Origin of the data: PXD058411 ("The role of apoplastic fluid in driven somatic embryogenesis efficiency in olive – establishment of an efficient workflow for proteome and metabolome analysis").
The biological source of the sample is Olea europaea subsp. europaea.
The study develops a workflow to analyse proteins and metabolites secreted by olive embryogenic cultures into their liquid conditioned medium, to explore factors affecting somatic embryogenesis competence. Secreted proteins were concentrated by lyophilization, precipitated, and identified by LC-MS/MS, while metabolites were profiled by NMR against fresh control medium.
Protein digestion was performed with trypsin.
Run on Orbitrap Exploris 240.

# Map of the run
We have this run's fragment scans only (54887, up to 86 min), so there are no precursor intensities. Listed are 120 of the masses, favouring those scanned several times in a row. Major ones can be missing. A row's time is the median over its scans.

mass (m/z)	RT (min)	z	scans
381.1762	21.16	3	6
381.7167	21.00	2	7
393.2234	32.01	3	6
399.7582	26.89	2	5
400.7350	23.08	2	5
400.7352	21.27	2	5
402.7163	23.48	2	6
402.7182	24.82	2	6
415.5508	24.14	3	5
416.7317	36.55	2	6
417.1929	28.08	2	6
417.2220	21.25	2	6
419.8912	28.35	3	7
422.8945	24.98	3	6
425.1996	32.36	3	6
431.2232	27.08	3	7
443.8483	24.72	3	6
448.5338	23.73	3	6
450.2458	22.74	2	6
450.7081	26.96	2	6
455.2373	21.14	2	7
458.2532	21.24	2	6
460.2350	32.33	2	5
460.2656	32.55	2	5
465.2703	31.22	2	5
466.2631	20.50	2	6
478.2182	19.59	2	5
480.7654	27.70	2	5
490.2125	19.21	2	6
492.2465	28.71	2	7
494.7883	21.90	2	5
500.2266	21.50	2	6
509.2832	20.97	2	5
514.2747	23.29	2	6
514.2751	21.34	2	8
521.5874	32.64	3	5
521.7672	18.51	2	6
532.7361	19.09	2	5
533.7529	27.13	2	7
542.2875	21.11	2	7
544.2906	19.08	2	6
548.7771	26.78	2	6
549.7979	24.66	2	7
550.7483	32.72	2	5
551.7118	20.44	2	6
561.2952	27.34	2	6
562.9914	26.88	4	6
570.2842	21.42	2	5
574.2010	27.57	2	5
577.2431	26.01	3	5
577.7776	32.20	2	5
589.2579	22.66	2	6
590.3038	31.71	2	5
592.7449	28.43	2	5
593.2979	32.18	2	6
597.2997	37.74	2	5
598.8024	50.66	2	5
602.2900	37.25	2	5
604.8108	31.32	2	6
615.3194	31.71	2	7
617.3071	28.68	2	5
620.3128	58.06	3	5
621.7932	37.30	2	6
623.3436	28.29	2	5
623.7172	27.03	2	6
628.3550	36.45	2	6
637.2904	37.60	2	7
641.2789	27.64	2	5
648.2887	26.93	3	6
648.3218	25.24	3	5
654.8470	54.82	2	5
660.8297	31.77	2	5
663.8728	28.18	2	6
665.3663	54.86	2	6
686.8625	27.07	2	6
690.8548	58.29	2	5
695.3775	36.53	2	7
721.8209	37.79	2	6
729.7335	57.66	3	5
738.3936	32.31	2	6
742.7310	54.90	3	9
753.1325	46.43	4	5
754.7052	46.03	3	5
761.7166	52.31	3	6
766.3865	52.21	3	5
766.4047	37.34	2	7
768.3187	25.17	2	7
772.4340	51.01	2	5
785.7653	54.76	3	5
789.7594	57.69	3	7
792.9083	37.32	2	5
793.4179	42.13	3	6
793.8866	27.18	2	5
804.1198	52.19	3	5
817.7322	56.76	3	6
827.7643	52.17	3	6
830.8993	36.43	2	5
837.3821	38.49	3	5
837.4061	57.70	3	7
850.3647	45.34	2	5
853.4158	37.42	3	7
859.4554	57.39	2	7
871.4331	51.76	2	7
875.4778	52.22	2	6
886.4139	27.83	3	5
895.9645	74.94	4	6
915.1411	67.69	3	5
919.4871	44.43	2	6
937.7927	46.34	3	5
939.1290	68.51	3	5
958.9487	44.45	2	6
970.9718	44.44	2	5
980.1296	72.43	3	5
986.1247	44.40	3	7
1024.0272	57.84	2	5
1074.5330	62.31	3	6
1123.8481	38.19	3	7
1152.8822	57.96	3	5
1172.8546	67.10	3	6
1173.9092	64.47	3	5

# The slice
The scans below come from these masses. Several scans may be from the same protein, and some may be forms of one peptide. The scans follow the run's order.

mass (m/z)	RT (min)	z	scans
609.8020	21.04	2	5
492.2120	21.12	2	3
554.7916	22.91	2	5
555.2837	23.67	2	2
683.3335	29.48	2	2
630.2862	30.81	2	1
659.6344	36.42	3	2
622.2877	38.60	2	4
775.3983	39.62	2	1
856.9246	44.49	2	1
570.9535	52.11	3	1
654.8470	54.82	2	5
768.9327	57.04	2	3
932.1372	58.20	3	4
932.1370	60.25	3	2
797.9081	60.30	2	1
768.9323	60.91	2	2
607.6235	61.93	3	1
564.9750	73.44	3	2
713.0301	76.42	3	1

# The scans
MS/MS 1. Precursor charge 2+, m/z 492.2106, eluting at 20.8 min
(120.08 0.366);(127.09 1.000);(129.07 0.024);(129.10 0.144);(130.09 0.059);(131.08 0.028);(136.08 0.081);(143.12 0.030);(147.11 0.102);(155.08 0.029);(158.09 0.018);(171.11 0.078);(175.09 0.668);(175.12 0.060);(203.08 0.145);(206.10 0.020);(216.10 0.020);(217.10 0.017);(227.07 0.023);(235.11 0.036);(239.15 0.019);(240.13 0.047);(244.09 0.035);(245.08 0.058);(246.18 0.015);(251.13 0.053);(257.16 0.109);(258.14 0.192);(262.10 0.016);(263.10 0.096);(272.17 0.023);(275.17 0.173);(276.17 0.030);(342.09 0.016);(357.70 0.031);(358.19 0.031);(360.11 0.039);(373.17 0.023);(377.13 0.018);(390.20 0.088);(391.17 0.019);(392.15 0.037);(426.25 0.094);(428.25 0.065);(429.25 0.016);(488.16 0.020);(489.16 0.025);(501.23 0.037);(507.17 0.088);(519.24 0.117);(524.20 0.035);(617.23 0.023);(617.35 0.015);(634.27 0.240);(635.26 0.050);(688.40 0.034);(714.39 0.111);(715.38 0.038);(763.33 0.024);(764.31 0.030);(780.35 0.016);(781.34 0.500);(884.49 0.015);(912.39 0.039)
Peak identities: {"y1 +K": 147.11, "y2 +Q": 275.17, "y3 +D": 390.20, "y4 +E": 519.24, "y5 +D": 634.27, "y6 +F": 781.34, "y6^2": 391.17, "b2 +AM": 203.08, "y1-H2O": 129.10, "y1-NH3": 130.09, "y2-H2O": 257.16, "y2-NH3": 258.14, "y3-NH3": 373.17, "y4-H2O": 501.23, "y6-H2O": 763.33, "y6-NH3": 764.31, "a2": 175.09, "DQ-CO internal": 216.10, "DE-H2O internal": 227.07, "FD-CO internal": 235.11, "DQ internal": 244.09, "DE internal": 245.08, "FD internal": 263.10, "DED-H2O internal": 342.09, "DED internal": 360.11, "FDE internal": 392.15, "DEDQ internal": 488.16, "FDED internal": 507.17, "Imm-F": 120.08}
Putative IDs:
#1 AMFDEDQK - 99%

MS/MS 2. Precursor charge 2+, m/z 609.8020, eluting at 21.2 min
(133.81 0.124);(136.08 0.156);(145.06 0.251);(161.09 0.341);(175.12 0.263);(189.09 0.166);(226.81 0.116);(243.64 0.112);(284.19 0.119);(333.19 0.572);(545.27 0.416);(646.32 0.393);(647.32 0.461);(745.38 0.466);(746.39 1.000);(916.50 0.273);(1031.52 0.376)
Peak identities: {"y1 +R": 175.12, "y3 +GT": 333.19, "y5 +PD": 545.27, "y6 +T": 646.32, "y7 +V": 745.38, "b2 +TS": 189.09, "a2": 161.09}
Putative IDs:
#1 TSDGIVTPDGTR - 99%

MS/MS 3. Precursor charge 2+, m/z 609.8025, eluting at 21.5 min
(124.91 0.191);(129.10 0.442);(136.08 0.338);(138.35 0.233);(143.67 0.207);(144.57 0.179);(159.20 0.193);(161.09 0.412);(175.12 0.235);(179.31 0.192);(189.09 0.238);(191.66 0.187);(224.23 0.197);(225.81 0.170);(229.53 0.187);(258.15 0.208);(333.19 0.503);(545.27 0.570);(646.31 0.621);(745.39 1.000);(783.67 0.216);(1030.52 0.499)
The same precursor as scan 2 and at about the same time. Recurring here: scan 2's b2, y1, y3, y5, y6 and y7.
Peak identities: {"y1 +R": 175.12, "y3 +GT": 333.19, "y5 +PD": 545.27, "y6 +T": 646.31, "y7 +V": 745.39, "y10 +DGI": 1030.52, "b2 +TS": 189.09, "a2": 161.09}
Putative IDs:
#1 TSDGIVTPDGTR - 99%

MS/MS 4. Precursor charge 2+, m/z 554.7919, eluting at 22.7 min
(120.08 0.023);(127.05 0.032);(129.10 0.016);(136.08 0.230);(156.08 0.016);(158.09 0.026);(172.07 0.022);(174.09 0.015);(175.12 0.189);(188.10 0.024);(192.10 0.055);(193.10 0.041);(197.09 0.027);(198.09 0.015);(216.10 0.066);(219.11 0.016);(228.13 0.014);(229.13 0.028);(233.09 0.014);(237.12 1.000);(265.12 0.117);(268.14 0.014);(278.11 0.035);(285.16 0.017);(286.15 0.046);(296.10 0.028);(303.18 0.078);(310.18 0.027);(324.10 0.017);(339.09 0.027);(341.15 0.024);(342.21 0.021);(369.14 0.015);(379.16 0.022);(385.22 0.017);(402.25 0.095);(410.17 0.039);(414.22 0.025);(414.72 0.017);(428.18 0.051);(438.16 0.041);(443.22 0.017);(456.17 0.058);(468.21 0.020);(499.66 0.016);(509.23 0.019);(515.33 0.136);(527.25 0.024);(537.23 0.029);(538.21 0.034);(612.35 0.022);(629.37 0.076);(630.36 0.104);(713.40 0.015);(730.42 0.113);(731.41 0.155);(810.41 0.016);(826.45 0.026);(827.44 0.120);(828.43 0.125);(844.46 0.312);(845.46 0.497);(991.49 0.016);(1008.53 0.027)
Peak identities: {"y1 +R": 175.12, "y2 +Q": 303.18, "y3 +V": 402.25, "y4 +L": 515.33, "y5 +N": 629.37, "y6 +T": 730.42, "y7 +N": 844.46, "b2 +TY": 265.12, "b3 +N": 379.16, "y1-NH3": 158.09, "y2-NH3": 286.15, "y3-NH3": 385.22, "y5-NH3": 612.35, "y6-NH3": 713.40, "y7-H2O": 826.45, "y7-NH3": 827.44, "y7-NH3^2": 414.22, "a2": 237.12, "NT-CO internal": 188.10, "NT-H2O internal": 198.09, "NT internal": 216.10, "NL internal": 228.13, "YN internal": 278.11, "NTNL internal": 443.22, "Imm-Y": 136.08}
Putative IDs:
#1 TYNTNLVQR - 99%

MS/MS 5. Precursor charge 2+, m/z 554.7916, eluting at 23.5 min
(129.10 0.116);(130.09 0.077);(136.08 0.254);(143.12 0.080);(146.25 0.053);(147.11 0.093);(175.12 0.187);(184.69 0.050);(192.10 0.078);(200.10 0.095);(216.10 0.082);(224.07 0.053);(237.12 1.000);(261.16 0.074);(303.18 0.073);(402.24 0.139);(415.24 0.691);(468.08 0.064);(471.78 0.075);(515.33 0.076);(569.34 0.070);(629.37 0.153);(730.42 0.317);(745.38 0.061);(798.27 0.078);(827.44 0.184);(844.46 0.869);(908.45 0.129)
Same precursor as scan 4. Shared peaks include scan 4's y1, y2, y3, y4, y5, y6 and y7.
Peak identities: {"y1 +R": 175.12, "y2 +Q": 303.18, "y3 +V": 402.24, "y4 +L": 515.33, "y5 +N": 629.37, "y6 +T": 730.42, "y7 +N": 844.46, "y7-NH3": 827.44, "a2": 237.12, "NT internal": 216.10, "Imm-Y": 136.08}
Putative IDs:
#1 TYNTNLVQR - 99%

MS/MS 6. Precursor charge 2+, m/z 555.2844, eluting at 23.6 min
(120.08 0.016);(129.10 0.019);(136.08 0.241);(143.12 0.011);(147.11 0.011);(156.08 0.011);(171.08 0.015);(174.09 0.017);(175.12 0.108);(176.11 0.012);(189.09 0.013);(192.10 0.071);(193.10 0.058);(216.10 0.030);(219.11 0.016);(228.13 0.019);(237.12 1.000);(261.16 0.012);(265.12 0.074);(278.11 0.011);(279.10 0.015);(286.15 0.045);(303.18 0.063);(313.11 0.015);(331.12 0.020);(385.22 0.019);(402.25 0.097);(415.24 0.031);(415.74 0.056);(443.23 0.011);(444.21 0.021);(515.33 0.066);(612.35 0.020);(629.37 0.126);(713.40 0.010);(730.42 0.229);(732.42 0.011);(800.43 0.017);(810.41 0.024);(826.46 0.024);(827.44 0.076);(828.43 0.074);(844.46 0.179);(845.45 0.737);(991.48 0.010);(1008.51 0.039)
Compared with scan 4, the neutral mass is about 0.98 Da heavier. Recurring here: that scan's b2, y1, y2, y3, y4, y5 and y6. Moved by the same mass: that scan's y7 to 845.45.
Peak identities: {"y1 +R": 175.12, "y2 +Q": 303.18, "y3 +V": 402.25, "y4 +L": 515.33, "y5 +N": 629.37, "y6 +T": 730.42, "y7 +N[+0.9840]": 845.45, "y8 +Y": 1008.51, "b2 +TY": 265.12, "y2-NH3": 286.15, "y3-NH3": 385.22, "y7-H2O": 827.44, "y7-NH3": 828.43, "y8-NH3": 991.48, "a2": 237.12, "TN internal": 216.10, "NL internal": 228.13, "YN[+0.9840] internal": 279.10, "N[+0.9840]TN-H2O internal": 313.11, "N[+0.9840]TN internal": 331.12, "N[+0.9840]TNL internal": 444.21, "Imm-Y": 136.08}
Putative IDs:
#1 TYN[+0.9840]TNLVQR - 99%

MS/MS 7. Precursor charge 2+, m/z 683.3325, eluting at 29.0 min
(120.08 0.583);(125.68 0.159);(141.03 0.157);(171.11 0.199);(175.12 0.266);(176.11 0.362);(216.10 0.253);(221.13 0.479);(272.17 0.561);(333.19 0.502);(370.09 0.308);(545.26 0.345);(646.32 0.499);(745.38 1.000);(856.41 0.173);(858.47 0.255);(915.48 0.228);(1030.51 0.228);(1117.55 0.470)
Against scan 3, the neutral mass is about 147.06 Da heavier. The peaks in common include scan 3's y1, y3, y5, y6, y7 and y10.
Peak identities: {"y1 +R": 175.12, "y3 +GT": 333.19, "y5 +PD": 545.26, "y6 +T": 646.32, "y7 +V": 745.38, "y8 +I": 858.47, "y9 +G": 915.48, "y10 +D": 1030.51, "y11 +S": 1117.55, "a2": 221.13, "GI internal": 171.11, "Imm-F": 120.08}
Putative IDs:
#1 FTSDGIVTPDGTR - 99%

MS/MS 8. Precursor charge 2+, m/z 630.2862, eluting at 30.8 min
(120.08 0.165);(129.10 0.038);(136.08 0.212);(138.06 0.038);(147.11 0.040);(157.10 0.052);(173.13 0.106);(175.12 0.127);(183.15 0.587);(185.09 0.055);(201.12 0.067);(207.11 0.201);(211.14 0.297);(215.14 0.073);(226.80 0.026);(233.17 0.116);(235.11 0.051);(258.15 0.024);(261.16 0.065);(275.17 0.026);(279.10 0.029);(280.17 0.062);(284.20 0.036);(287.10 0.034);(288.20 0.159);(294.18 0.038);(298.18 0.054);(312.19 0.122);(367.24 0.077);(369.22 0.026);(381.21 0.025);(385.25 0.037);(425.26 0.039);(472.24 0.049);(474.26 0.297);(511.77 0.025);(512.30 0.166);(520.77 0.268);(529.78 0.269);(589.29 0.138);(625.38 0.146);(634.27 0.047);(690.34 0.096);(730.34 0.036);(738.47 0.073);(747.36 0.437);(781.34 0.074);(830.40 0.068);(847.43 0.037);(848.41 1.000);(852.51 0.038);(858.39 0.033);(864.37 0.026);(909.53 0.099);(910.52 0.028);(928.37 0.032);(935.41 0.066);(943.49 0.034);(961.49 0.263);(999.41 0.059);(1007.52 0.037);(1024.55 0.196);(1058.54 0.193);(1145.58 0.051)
Compared with scan 1, the neutral mass is about 276.15 Da heavier. Recurring here: that scan's y1, y2, y5 and y6.
Peak identities: {"y1 +K": 147.11, "y2 +Q": 275.17, "y5 +DED": 634.27, "y6 +F": 781.34, "y7 +M[+15.9949]": 928.37, "y8 +A": 999.41, "b2 +IF": 261.16, "y1-H2O": 129.10, "y2-NH3": 258.15, "y7-CH4SO": 864.37, "y8-CH4SO": 935.41, "a2": 233.17, "Imm-F": 120.08}
Putative IDs:
#1 IFAM[+15.9949]FDEDQK - 90%

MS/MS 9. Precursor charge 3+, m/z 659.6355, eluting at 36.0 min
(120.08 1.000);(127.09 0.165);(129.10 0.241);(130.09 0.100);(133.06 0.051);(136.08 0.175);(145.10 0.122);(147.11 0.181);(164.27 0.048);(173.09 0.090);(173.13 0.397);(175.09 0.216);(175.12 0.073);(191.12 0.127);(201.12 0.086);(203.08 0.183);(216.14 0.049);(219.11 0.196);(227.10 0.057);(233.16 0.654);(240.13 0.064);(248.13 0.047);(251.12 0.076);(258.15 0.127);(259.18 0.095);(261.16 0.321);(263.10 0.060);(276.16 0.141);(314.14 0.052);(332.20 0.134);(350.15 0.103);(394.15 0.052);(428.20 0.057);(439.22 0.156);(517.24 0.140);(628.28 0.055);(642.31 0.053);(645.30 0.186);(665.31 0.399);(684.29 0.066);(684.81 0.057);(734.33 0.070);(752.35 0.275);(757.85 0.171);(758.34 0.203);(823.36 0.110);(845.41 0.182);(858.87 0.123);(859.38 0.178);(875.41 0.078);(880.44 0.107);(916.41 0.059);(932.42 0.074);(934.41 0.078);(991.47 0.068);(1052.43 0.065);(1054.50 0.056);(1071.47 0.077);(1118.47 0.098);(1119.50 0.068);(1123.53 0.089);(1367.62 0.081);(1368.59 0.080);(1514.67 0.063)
Peak identities: {"y1 +K": 147.11, "y2 +E": 276.16, "y3 +Y": 439.22, "y5 +PE": 665.31, "y6 +S": 752.35, "y7 +K": 880.44, "y9 +DQ": 1123.53, "y11 +DE": 1367.62, "y11^2": 684.29, "y12 +F": 1514.67, "y12^2": 757.85, "y13^2 +M": 823.36, "y14^2 +A": 858.87, "y15^2 +F": 932.42, "b2 +IF": 261.16, "b3 +A": 332.20, "y1-H2O": 129.10, "y1-NH3": 130.09, "y2-H2O": 258.15, "y6-H2O": 734.33, "y8-NH3": 991.47, "a2": 233.16, "AM-CO internal": 175.09, "FA-CO internal": 191.12, "AM internal": 203.08, "FA internal": 219.11, "PE internal": 227.10, "FD internal": 263.10, "FAM internal": 350.15, "MFD internal": 394.15, "Imm-F": 120.08, "Imm-Y": 136.08, "y12^2 isotope": 758.34, "y14^2 isotope": 859.38}
Putative IDs:
#1 IFAMFDEDQKSPEYEK - 99%

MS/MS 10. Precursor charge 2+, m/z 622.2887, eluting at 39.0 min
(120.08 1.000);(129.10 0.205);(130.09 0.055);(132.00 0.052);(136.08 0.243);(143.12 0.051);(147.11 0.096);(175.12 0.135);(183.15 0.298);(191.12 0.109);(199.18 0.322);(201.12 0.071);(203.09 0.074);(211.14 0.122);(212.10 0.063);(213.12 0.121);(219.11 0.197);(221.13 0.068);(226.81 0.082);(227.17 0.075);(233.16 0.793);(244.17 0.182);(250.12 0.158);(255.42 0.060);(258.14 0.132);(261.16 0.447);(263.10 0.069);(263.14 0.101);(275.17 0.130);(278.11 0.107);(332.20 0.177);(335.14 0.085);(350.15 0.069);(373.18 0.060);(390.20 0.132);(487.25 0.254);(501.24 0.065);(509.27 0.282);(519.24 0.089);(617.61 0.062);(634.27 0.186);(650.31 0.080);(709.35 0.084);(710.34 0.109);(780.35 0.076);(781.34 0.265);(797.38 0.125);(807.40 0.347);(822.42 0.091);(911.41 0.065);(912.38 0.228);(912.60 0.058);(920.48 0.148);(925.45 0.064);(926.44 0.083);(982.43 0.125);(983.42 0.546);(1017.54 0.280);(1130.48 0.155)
Against scan 8, the neutral mass is about 16.00 Da lighter. The peaks in common include scan 8's b2, y1, y2, y5 and y6. Moved by the same mass: that scan's y7 to 912.38, y8 to 983.42.
Peak identities: {"y1 +K": 147.11, "y2 +Q": 275.17, "y3 +D": 390.20, "y4 +E": 519.24, "y5 +D": 634.27, "y6 +F": 781.34, "y7 +M": 912.38, "y8 +A": 983.42, "y9 +F": 1130.48, "b2 +IF": 261.16, "b3 +A": 332.20, "y1-H2O": 129.10, "y1-NH3": 130.09, "y2-NH3": 258.14, "y4-H2O": 501.24, "a2": 233.16, "FA-CO internal": 191.12, "AM internal": 203.09, "FA internal": 219.11, "FD internal": 263.10, "FAM internal": 350.15, "Imm-F": 120.08}
Putative IDs:
#1 IFAMFDEDQK - 99%

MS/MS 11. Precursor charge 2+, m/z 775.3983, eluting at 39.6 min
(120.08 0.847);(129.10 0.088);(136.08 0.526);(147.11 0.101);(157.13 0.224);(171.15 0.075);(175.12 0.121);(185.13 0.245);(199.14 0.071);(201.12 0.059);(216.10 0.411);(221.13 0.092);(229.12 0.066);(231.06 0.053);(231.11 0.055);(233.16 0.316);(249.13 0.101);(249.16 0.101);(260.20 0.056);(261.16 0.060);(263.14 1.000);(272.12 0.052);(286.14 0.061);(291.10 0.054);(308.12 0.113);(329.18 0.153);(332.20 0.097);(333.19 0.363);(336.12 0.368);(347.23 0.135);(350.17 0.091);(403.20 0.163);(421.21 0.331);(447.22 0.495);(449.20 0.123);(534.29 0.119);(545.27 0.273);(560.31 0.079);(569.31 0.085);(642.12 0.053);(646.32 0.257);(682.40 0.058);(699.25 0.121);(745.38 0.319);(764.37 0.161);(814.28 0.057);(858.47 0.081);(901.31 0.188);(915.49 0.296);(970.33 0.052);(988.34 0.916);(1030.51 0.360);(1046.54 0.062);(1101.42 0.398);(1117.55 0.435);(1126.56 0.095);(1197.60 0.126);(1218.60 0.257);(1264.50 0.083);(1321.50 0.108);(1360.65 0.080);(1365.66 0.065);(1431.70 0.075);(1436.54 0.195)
Compared with scan 7, the neutral mass is about 184.13 Da heavier. The peaks in common include scan 7's y3, y5, y6, y7, y8, y9, y10 and y11.
Peak identities: {"y1 +R": 175.12, "y3 +GT": 333.19, "y5 +PD": 545.27, "y6 +T": 646.32, "y7 +V": 745.38, "y8 +I": 858.47, "y9 +G": 915.49, "y10 +D": 1030.51, "y11 +S": 1117.55, "y12 +T": 1218.60, "y13 +F": 1365.66, "b2 +AL": 185.13, "b3 +F": 332.20, "a2": 157.13, "DGI internal": 286.14, "Imm-F": 120.08}
Putative IDs:
#1 ALFTSDGIVTPDGTR - 99%

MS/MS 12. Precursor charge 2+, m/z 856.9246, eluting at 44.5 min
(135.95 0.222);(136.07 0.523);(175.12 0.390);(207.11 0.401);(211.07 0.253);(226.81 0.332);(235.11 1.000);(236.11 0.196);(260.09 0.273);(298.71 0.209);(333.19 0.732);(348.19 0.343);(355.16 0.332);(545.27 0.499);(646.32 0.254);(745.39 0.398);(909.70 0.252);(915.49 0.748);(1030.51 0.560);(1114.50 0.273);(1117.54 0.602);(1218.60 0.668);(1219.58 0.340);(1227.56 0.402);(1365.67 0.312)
Compared with scan 11, the neutral mass is about 163.05 Da heavier. Shared peaks include scan 11's y5, y6, y7, y9, y10, y11, y12 and y13.
Peak identities: {"y1 +R": 175.12, "y3 +GT": 333.19, "y5 +PD": 545.27, "y6 +T": 646.32, "y7 +V": 745.39, "y9 +GI": 915.49, "y10 +D": 1030.51, "y11 +S": 1117.54, "y12 +T": 1218.60, "y13 +F": 1365.67, "b2 +YA": 235.11, "b3 +L": 348.19, "a2": 207.11, "SDG internal": 260.09, "Imm-Y": 136.07}
Putative IDs:
#1 YALFTSDGIVTPDGTR - 99%

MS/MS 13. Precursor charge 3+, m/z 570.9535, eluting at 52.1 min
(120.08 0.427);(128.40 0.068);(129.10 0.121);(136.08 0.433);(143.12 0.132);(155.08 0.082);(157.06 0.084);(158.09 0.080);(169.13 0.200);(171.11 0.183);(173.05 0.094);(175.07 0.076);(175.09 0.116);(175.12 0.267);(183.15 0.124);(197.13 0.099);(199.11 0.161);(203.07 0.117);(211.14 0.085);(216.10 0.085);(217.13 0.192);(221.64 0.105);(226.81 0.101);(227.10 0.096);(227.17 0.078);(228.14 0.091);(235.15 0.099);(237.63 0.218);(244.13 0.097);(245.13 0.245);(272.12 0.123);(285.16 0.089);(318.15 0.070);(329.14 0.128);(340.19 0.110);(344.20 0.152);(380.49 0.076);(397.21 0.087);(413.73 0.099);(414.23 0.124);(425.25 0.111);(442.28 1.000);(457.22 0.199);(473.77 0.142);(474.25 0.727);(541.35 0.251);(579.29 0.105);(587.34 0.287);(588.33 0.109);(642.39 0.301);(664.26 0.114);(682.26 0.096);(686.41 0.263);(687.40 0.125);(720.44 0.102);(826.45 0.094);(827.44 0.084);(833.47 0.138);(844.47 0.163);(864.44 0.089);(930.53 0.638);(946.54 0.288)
Peak identities: {"y1 +R": 175.12, "y4 +PAM": 474.25, "y4^2": 237.63, "y5 +L": 587.34, "y6 +V": 686.41, "y7 +F": 833.47, "y8 +P": 930.53, "b2 +SD": 203.07, "y1-NH3": 158.09, "y4-NH3": 457.22, "b6-H2O": 664.26, "a2": 175.07, "VPF internal": 344.20, "Imm-F": 120.08, "Imm-Y": 136.08}
Putative IDs:
#1 SDTSQYVPFVLPAMR - 99%

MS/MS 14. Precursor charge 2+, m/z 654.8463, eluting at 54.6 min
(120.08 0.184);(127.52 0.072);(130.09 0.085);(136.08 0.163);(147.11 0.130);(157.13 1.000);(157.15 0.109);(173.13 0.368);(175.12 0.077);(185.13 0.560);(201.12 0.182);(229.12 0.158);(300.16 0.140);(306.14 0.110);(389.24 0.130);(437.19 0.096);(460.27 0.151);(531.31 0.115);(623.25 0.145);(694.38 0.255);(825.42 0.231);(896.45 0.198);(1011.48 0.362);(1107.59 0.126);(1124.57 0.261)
Peak identities: {"y1 +K": 147.11, "y3 +LE": 389.24, "y4 +A": 460.27, "y5 +A": 531.31, "y6 +Y": 694.38, "y7 +M": 825.42, "y8 +A": 896.45, "y9 +D": 1011.48, "y10 +L": 1124.57, "b2 +AL": 185.13, "y1-NH3": 130.09, "a2": 157.13, "LD-CO internal": 201.12, "LD internal": 229.12, "LDA internal": 300.16, "YAA internal": 306.14, "Imm-Y": 136.08}
Putative IDs:
#1 ALLDAMYAALEK - 99%

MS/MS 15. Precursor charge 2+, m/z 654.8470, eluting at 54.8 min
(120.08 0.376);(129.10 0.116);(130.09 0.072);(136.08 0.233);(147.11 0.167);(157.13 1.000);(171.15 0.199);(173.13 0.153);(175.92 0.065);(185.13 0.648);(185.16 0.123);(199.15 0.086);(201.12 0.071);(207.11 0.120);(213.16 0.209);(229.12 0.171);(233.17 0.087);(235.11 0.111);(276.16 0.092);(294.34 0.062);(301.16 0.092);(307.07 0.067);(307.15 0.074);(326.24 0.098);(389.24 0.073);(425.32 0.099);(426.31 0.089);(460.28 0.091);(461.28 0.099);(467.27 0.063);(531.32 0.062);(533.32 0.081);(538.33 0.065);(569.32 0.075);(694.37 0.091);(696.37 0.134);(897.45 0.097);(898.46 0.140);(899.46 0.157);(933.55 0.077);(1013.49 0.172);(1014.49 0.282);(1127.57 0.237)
The same precursor as scan 14 and at about the same time. The peaks in common include that scan's b2, y1, y3, y4, y5 and y6.
Peak identities: {"y1 +K": 147.11, "y2 +E": 276.16, "y3 +L": 389.24, "y4 +A": 460.28, "y5 +A": 531.32, "y6 +Y": 694.37, "b2 +AL": 185.13, "y1-H2O": 129.10, "y1-NH3": 130.09, "a2": 157.13, "Imm-Y": 136.08}
Putative IDs:
#1 ALLDAMYAALEK - 99%

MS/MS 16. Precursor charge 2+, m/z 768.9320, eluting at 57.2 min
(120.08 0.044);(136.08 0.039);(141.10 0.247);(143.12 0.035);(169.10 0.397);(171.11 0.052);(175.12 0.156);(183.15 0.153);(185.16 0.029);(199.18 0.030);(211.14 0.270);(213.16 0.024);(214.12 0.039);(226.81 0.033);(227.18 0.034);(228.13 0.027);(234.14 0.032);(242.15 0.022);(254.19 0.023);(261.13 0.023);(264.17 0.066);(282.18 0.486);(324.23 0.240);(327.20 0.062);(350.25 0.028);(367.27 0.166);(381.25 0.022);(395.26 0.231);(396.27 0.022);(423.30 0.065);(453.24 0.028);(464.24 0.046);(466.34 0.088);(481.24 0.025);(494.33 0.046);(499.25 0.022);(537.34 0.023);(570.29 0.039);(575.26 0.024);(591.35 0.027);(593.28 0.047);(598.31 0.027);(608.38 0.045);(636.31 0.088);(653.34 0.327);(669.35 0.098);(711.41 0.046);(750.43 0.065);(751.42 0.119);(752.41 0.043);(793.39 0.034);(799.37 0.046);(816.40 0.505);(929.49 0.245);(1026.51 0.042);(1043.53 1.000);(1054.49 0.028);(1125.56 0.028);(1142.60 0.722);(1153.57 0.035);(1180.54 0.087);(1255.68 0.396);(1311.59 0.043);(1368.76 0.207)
Peak identities: {"y1 +R": 175.12, "y5": 653.34, "y6 +Y": 816.40, "y7 +I": 929.49, "y8 +N": 1043.53, "y9 +V": 1142.60, "y10 +L": 1255.68, "y11 +L": 1368.76, "b2 +AP": 169.10, "b3 +L": 282.18, "b4 +L": 395.26, "b5 +V": 494.33, "b6 +N": 608.38, "y5-NH3": 636.31, "y6-NH3": 799.37, "y8-NH3": 1026.51, "b3-H2O": 264.17, "b6-NH3": 591.35, "a2": 141.10, "a3": 254.19, "a4": 367.27, "a5": 466.34, "PL-CO internal": 183.15, "LV-CO internal": 185.16, "LL-CO internal": 199.18, "PL internal": 211.14, "LV internal": 213.16, "VN internal": 214.12, "LL internal": 227.18, "NI internal": 228.13, "YP internal": 261.13, "PLL internal": 324.23, "LVN internal": 327.20, "PLLV internal": 423.30, "PLLVN internal": 537.34, "Imm-F": 120.08, "Imm-Y": 136.08}
Putative IDs:
#1 APLLVNIYPYFAR - 99%

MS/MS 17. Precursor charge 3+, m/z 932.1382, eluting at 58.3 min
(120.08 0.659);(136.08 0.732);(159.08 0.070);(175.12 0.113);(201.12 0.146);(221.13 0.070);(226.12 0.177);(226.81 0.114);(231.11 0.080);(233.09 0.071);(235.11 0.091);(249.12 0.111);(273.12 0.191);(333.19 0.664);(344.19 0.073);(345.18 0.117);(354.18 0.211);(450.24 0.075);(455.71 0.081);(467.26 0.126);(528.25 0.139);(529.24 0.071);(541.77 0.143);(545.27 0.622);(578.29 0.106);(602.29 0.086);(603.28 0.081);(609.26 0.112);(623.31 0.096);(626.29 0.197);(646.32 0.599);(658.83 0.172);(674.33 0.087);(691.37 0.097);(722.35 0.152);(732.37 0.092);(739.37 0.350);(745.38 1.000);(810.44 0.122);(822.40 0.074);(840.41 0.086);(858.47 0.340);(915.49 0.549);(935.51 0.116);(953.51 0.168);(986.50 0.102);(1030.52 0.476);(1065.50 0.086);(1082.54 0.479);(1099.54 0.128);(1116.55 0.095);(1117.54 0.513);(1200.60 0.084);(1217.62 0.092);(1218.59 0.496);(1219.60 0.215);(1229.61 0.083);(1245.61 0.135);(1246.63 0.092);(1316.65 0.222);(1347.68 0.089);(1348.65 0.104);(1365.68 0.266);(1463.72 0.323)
Relative to scan 12, the neutral mass is about 1081.56 Da heavier. Recurring here: that scan's y5, y6, y7, y9, y10, y11, y12 and y13. Shifted by that mass: scan 12's b2 to 1316.65 (b12 here).
Peak identities: {"y1 +R": 175.12, "y3 +GT": 333.19, "y5 +PD": 545.27, "y6 +T": 646.32, "y7 +V": 745.38, "y8 +I": 858.47, "y9 +G": 915.49, "y10 +D": 1030.52, "y11 +S": 1117.54, "y12 +T": 1218.59, "y13 +F": 1365.68, "b2 +TG": 159.08, "b3 +N": 273.12, "b6 +PQQ": 626.29, "b7 +I": 739.37, "b8 +T": 840.41, "b9 +L": 953.51, "b10 +E": 1082.54, "b11 +Y": 1245.61, "b12 +A": 1316.65, "y5-NH3": 528.25, "y11-H2O": 1099.54, "y13-H2O^2": 674.33, "b6-NH3": 609.26, "b7-NH3": 722.35, "b8-H2O": 822.40, "a11": 1217.62, "VT internal": 201.12, "FT-CO internal": 221.13, "PQ internal": 226.12, "YA internal": 235.11, "FT internal": 249.12, "PQQ internal": 354.18, "PQQI internal": 467.26, "Imm-F": 120.08, "Imm-Y": 136.08}
Putative IDs:
#1 TGNPQQITLEYALFTSDGIVTPDGTR - 99%

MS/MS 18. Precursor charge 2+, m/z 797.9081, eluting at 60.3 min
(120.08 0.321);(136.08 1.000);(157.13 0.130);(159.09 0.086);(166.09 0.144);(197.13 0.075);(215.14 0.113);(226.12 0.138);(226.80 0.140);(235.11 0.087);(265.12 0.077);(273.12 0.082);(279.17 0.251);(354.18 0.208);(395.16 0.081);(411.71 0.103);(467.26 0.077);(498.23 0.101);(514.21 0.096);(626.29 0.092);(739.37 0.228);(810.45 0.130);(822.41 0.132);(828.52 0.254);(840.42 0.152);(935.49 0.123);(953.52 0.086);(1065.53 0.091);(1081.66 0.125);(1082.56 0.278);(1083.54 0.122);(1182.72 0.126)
Compared with scan 17, the neutral mass is about 1199.59 Da lighter. The peaks in common include that scan's b3, b6, b7 and b8. Shifted by that mass: that scan's y13 to 166.09 (y1 here).
Peak identities: {"y1 +F": 166.09, "y2 +L": 279.17, "b3 +TGN": 273.12, "b5 +PQ": 498.23, "b6 +Q": 626.29, "b7 +I": 739.37, "b8 +T": 840.42, "b8-H2O": 822.41, "b9-H2O": 935.49, "b10-NH3": 1065.53, "IT-H2O internal": 197.13, "IT internal": 215.14, "PQ internal": 226.12, "YA internal": 235.11, "PQQ internal": 354.18, "PQQI internal": 467.26, "Imm-F": 120.08, "Imm-Y": 136.08}
Putative IDs:
#1 TGNPQQITLEYALF - 99%

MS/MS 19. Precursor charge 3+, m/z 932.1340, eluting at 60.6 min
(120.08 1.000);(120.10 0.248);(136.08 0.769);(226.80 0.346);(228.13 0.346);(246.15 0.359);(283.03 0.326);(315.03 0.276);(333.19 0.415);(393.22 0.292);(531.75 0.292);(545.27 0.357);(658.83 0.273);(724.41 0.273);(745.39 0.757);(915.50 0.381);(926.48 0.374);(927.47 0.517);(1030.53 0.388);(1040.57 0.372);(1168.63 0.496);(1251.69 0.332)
The same precursor as scan 17, but 2 min later. The peaks in common include scan 17's y3, y5, y7, y9 and y10.
Peak identities: {"y3 +GTR": 333.19, "y5 +PD": 545.27, "y7 +VT": 745.39, "y9 +GI": 915.50, "y10 +D": 1030.53, "parent-NH3^3": 926.48, "Imm-F": 120.08, "Imm-Y": 136.08}
Putative IDs:
#1 TGNPQQITLEYALFTSDGIVTPDGTR - 60%

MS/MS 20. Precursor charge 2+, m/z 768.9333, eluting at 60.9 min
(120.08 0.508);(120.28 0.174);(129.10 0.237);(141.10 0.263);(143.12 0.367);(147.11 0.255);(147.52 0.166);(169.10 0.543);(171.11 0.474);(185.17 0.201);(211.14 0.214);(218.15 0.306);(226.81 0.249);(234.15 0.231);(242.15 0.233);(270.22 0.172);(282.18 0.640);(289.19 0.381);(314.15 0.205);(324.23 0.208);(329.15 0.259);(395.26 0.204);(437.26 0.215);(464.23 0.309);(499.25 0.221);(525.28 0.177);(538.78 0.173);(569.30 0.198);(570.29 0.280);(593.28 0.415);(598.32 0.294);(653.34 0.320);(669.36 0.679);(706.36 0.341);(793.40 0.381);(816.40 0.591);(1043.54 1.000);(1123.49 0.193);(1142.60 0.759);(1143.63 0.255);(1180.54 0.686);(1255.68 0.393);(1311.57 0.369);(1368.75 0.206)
Same precursor as scan 16, but 4 min later. The peaks in common include scan 16's b3, b4, y5, y6, y8, y9, y10 and y11.
Peak identities: {"y5": 653.34, "y6 +Y": 816.40, "y8 +NI": 1043.54, "y9 +V": 1142.60, "y10 +L": 1255.68, "y11 +L": 1368.75, "b2 +AP": 169.10, "b3 +L": 282.18, "b4 +L": 395.26, "a2": 141.10, "PLL internal": 324.23, "Imm-F": 120.08}
Putative IDs:
#1 APLLVNIYPYFAR - 99%
Probable second peptide in the scan: VAAAADAVVLIMGSDQSIETESK (3+), giving y1 147.11, b2 171.11, y2 234.15, b3 242.15, y4 464.23, b6 499.25, y5 593.28, b8 669.36, y6 706.36, y7 793.40, y11 1180.54, y12 1311.57

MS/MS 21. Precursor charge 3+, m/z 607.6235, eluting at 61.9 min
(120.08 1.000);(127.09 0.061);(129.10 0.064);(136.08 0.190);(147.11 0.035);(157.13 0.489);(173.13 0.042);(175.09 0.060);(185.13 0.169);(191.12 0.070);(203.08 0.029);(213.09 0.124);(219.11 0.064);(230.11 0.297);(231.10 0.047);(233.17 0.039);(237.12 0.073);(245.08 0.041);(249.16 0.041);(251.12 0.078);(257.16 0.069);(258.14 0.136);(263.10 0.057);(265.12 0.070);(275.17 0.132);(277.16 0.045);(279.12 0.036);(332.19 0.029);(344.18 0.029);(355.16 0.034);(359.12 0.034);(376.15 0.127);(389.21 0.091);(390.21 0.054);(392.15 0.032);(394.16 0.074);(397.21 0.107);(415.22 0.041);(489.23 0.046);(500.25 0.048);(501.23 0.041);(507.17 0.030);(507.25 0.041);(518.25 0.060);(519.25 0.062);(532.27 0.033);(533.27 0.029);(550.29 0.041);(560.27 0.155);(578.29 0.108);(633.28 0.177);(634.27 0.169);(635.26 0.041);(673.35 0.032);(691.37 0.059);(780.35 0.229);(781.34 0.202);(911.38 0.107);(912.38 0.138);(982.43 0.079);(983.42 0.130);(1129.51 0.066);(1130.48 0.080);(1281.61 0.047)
Against scan 10, this peptide measures about 577.29 Da heavier. The peaks in common include that scan's y2, y3, y4, y5, y6, y7, y8 and y9.
Peak identities: {"y1 +K": 147.11, "y2 +Q": 275.17, "y3 +D": 390.21, "y4 +E": 519.25, "y5 +D": 634.27, "y6 +F": 781.34, "y7 +M": 912.38, "y8 +A": 983.42, "y9 +F": 1130.48, "b2 +AI": 185.13, "b4 +ET": 415.22, "b5 +Y": 578.29, "b6 +I": 691.37, "y1-H2O": 129.10, "y2-H2O": 257.16, "y2-NH3": 258.14, "y4-H2O": 501.23, "y4-H2O^2": 251.12, "b4-H2O": 397.21, "b5-H2O": 560.27, "b6-H2O": 673.35, "a2": 157.13, "a5": 550.29, "AM-CO internal": 175.09, "FA-CO internal": 191.12, "AM internal": 203.08, "ET-H2O internal": 213.09, "FA internal": 219.11, "ET internal": 231.10, "TY-CO internal": 237.12, "DE internal": 245.08, "YI-CO internal": 249.16, "FD internal": 263.10, "TY internal": 265.12, "YI internal": 277.16, "MF internal": 279.12, "IET internal": 344.18, "FDE internal": 392.15, "Imm-F": 120.08, "Imm-Y": 136.08}
Putative IDs:
#1 AIETYIFAMFDEDQK - 90%

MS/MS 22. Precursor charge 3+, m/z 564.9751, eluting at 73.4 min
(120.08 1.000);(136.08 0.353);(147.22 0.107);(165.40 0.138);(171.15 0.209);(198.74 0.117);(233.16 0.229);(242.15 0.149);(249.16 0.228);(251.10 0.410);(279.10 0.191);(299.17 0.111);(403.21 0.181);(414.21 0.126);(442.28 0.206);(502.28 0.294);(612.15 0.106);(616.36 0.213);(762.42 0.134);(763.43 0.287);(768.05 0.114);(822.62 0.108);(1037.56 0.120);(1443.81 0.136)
Peak identities: {"y3 +NNR": 403.21, "y4 +V": 502.28, "y6 +FL": 762.42, "b2 +DY": 279.10, "a2": 251.10, "IQ internal": 242.15, "IQG internal": 299.17, "Imm-F": 120.08, "Imm-Y": 136.08}
Putative IDs:
#1 DYIQGIIQFLVNNR - 90%

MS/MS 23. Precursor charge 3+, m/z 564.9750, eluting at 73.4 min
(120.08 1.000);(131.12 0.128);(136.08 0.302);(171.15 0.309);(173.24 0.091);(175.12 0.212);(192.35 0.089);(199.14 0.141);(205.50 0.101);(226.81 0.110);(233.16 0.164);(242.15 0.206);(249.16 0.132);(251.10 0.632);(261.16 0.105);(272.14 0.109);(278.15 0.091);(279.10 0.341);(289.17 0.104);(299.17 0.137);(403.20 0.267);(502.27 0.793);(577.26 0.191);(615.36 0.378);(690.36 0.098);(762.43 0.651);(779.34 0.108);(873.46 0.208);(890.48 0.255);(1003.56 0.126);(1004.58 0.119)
The same precursor as scan 22 and at about the same time. Shared peaks include scan 22's b2, y3, y4 and y6.
Peak identities: {"y1 +R": 175.12, "y2 +N": 289.17, "y3 +N": 403.20, "y4 +V": 502.27, "y5 +L": 615.36, "y6 +F": 762.43, "y7 +Q": 890.48, "y8 +I": 1003.56, "b2 +DY": 279.10, "b5 +IQG": 577.26, "b6 +I": 690.36, "y2-NH3": 272.14, "y7-NH3": 873.46, "a2": 251.10, "FL-CO internal": 233.16, "IQ internal": 242.15, "FL internal": 261.16, "IQG internal": 299.17, "Imm-F": 120.08, "Imm-Y": 136.08}
Putative IDs:
#1 DYIQGIIQFLVNNR - 99%

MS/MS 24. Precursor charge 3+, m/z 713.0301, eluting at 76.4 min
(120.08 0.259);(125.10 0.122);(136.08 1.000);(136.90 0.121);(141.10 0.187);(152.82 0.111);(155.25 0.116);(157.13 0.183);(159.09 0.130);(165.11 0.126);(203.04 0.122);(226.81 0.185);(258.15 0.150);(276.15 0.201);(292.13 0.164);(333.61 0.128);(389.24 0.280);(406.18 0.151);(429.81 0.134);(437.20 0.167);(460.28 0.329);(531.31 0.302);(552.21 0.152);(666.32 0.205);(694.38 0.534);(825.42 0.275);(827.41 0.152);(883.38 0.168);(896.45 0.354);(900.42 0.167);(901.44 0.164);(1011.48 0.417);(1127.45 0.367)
Compared with scan 15, this peptide measures about 828.39 Da heavier. The peaks in common include scan 15's y2, y3, y4, y5 and y6.
Peak identities: {"y2 +EK": 276.15, "y3 +L": 389.24, "y4 +A": 460.28, "y5 +A": 531.31, "y6 +Y": 694.38, "y7 +M": 825.42, "y8 +A": 896.45, "y9 +D": 1011.48, "b2 +YQ": 292.13, "b3 +N": 406.18, "b5 +LF": 666.32, "b7 +YA": 900.42, "y2-H2O": 258.15, "b7-NH3": 883.38, "Imm-F": 120.08, "Imm-Y": 136.08}
Putative IDs:
#1 YQNLFYALLDAMYAALEK - 99%

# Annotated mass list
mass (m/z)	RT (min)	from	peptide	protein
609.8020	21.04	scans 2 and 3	TSDGIVTPDGTR	Glucan endo-1,3-beta-glucosidase, acidic-like (A0A8S0UQC7)
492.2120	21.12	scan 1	AMFDEDQK	Glucan endo-1,3-beta-glucosidase, acidic-like (A0A8S0UQC7)
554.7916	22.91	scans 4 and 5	TYNTNLVQR	Glucan endo-1,3-beta-glucosidase, acidic-like (A0A8S0UQC7)
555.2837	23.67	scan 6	TYN[+0.9840]TNLVQR	Glucan endo-1,3-beta-glucosidase, acidic-like (A0A8S0UQC7)
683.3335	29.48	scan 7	FTSDGIVTPDGTR	Glucan endo-1,3-beta-glucosidase, acidic-like (A0A8S0UQC7)
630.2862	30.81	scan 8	IFAM[+15.9949]FDEDQK	Glucan endo-1,3-beta-glucosidase, acidic-like (A0A8S0UQC7)
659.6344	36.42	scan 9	IFAMFDEDQKSPEYEK	Glucan endo-1,3-beta-glucosidase, acidic-like (A0A8S0UQC7)
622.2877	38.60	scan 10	IFAMFDEDQK	Glucan endo-1,3-beta-glucosidase, acidic-like (A0A8S0UQC7)
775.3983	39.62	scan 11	ALFTSDGIVTPDGTR	Glucan endo-1,3-beta-glucosidase, acidic-like (A0A8S0UQC7)
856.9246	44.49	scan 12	YALFTSDGIVTPDGTR	Glucan endo-1,3-beta-glucosidase, acidic-like (A0A8S0UQC7)
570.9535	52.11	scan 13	SDTSQYVPFVLPAMR	Glucan endo-1,3-beta-glucosidase, acidic-like (A0A8S0UQC7)
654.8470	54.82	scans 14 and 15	ALLDAMYAALEK	Glucan endo-1,3-beta-glucosidase, acidic-like (A0A8S0UQC7)
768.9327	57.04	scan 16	APLLVNIYPYFAR	Glucan endo-1,3-beta-glucosidase, acidic-like (A0A8S0UQC7)
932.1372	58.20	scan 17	TGNPQQITLEYALFTSDGIVTPDGTR	Glucan endo-1,3-beta-glucosidase, acidic-like (A0A8S0UQC7)
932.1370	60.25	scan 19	TGNPQQITLEYALFTSDGIVTPDGTR (uncertain)	Glucan endo-1,3-beta-glucosidase, acidic-like (A0A8S0UQC7), if the peptide is right
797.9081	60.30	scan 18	TGNPQQITLEYALF	Glucan endo-1,3-beta-glucosidase, acidic-like (A0A8S0UQC7)
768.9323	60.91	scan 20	APLLVNIYPYFAR	Glucan endo-1,3-beta-glucosidase, acidic-like (A0A8S0UQC7)
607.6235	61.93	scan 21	AIETYIFAMFDEDQK	Glucan endo-1,3-beta-glucosidase, acidic-like (A0A8S0UQC7)
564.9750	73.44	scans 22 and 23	DYIQGIIQFLVNNR	Glucan endo-1,3-beta-glucosidase, acidic-like (A0A8S0UQC7)
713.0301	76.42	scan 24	YQNLFYALLDAMYAALEK	Glucan endo-1,3-beta-glucosidase, acidic-like (A0A8S0UQC7)

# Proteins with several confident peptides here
- Scans 1, 2, 3, 4, 5, 6, 7, 8, 9, 10, 11, 12, 13, 14, 15, 16, 17, 18, 20, 21, 22, 23 and 24: 16 peptides of Glucan endo-1,3-beta-glucosidase, acidic-like (OLEA9_A106246, A0A8S0UQC7). These scans cover residues 128-142, 185-255, 285-293 and 305-325 of its 343 residues. Scan 19 may belong here too.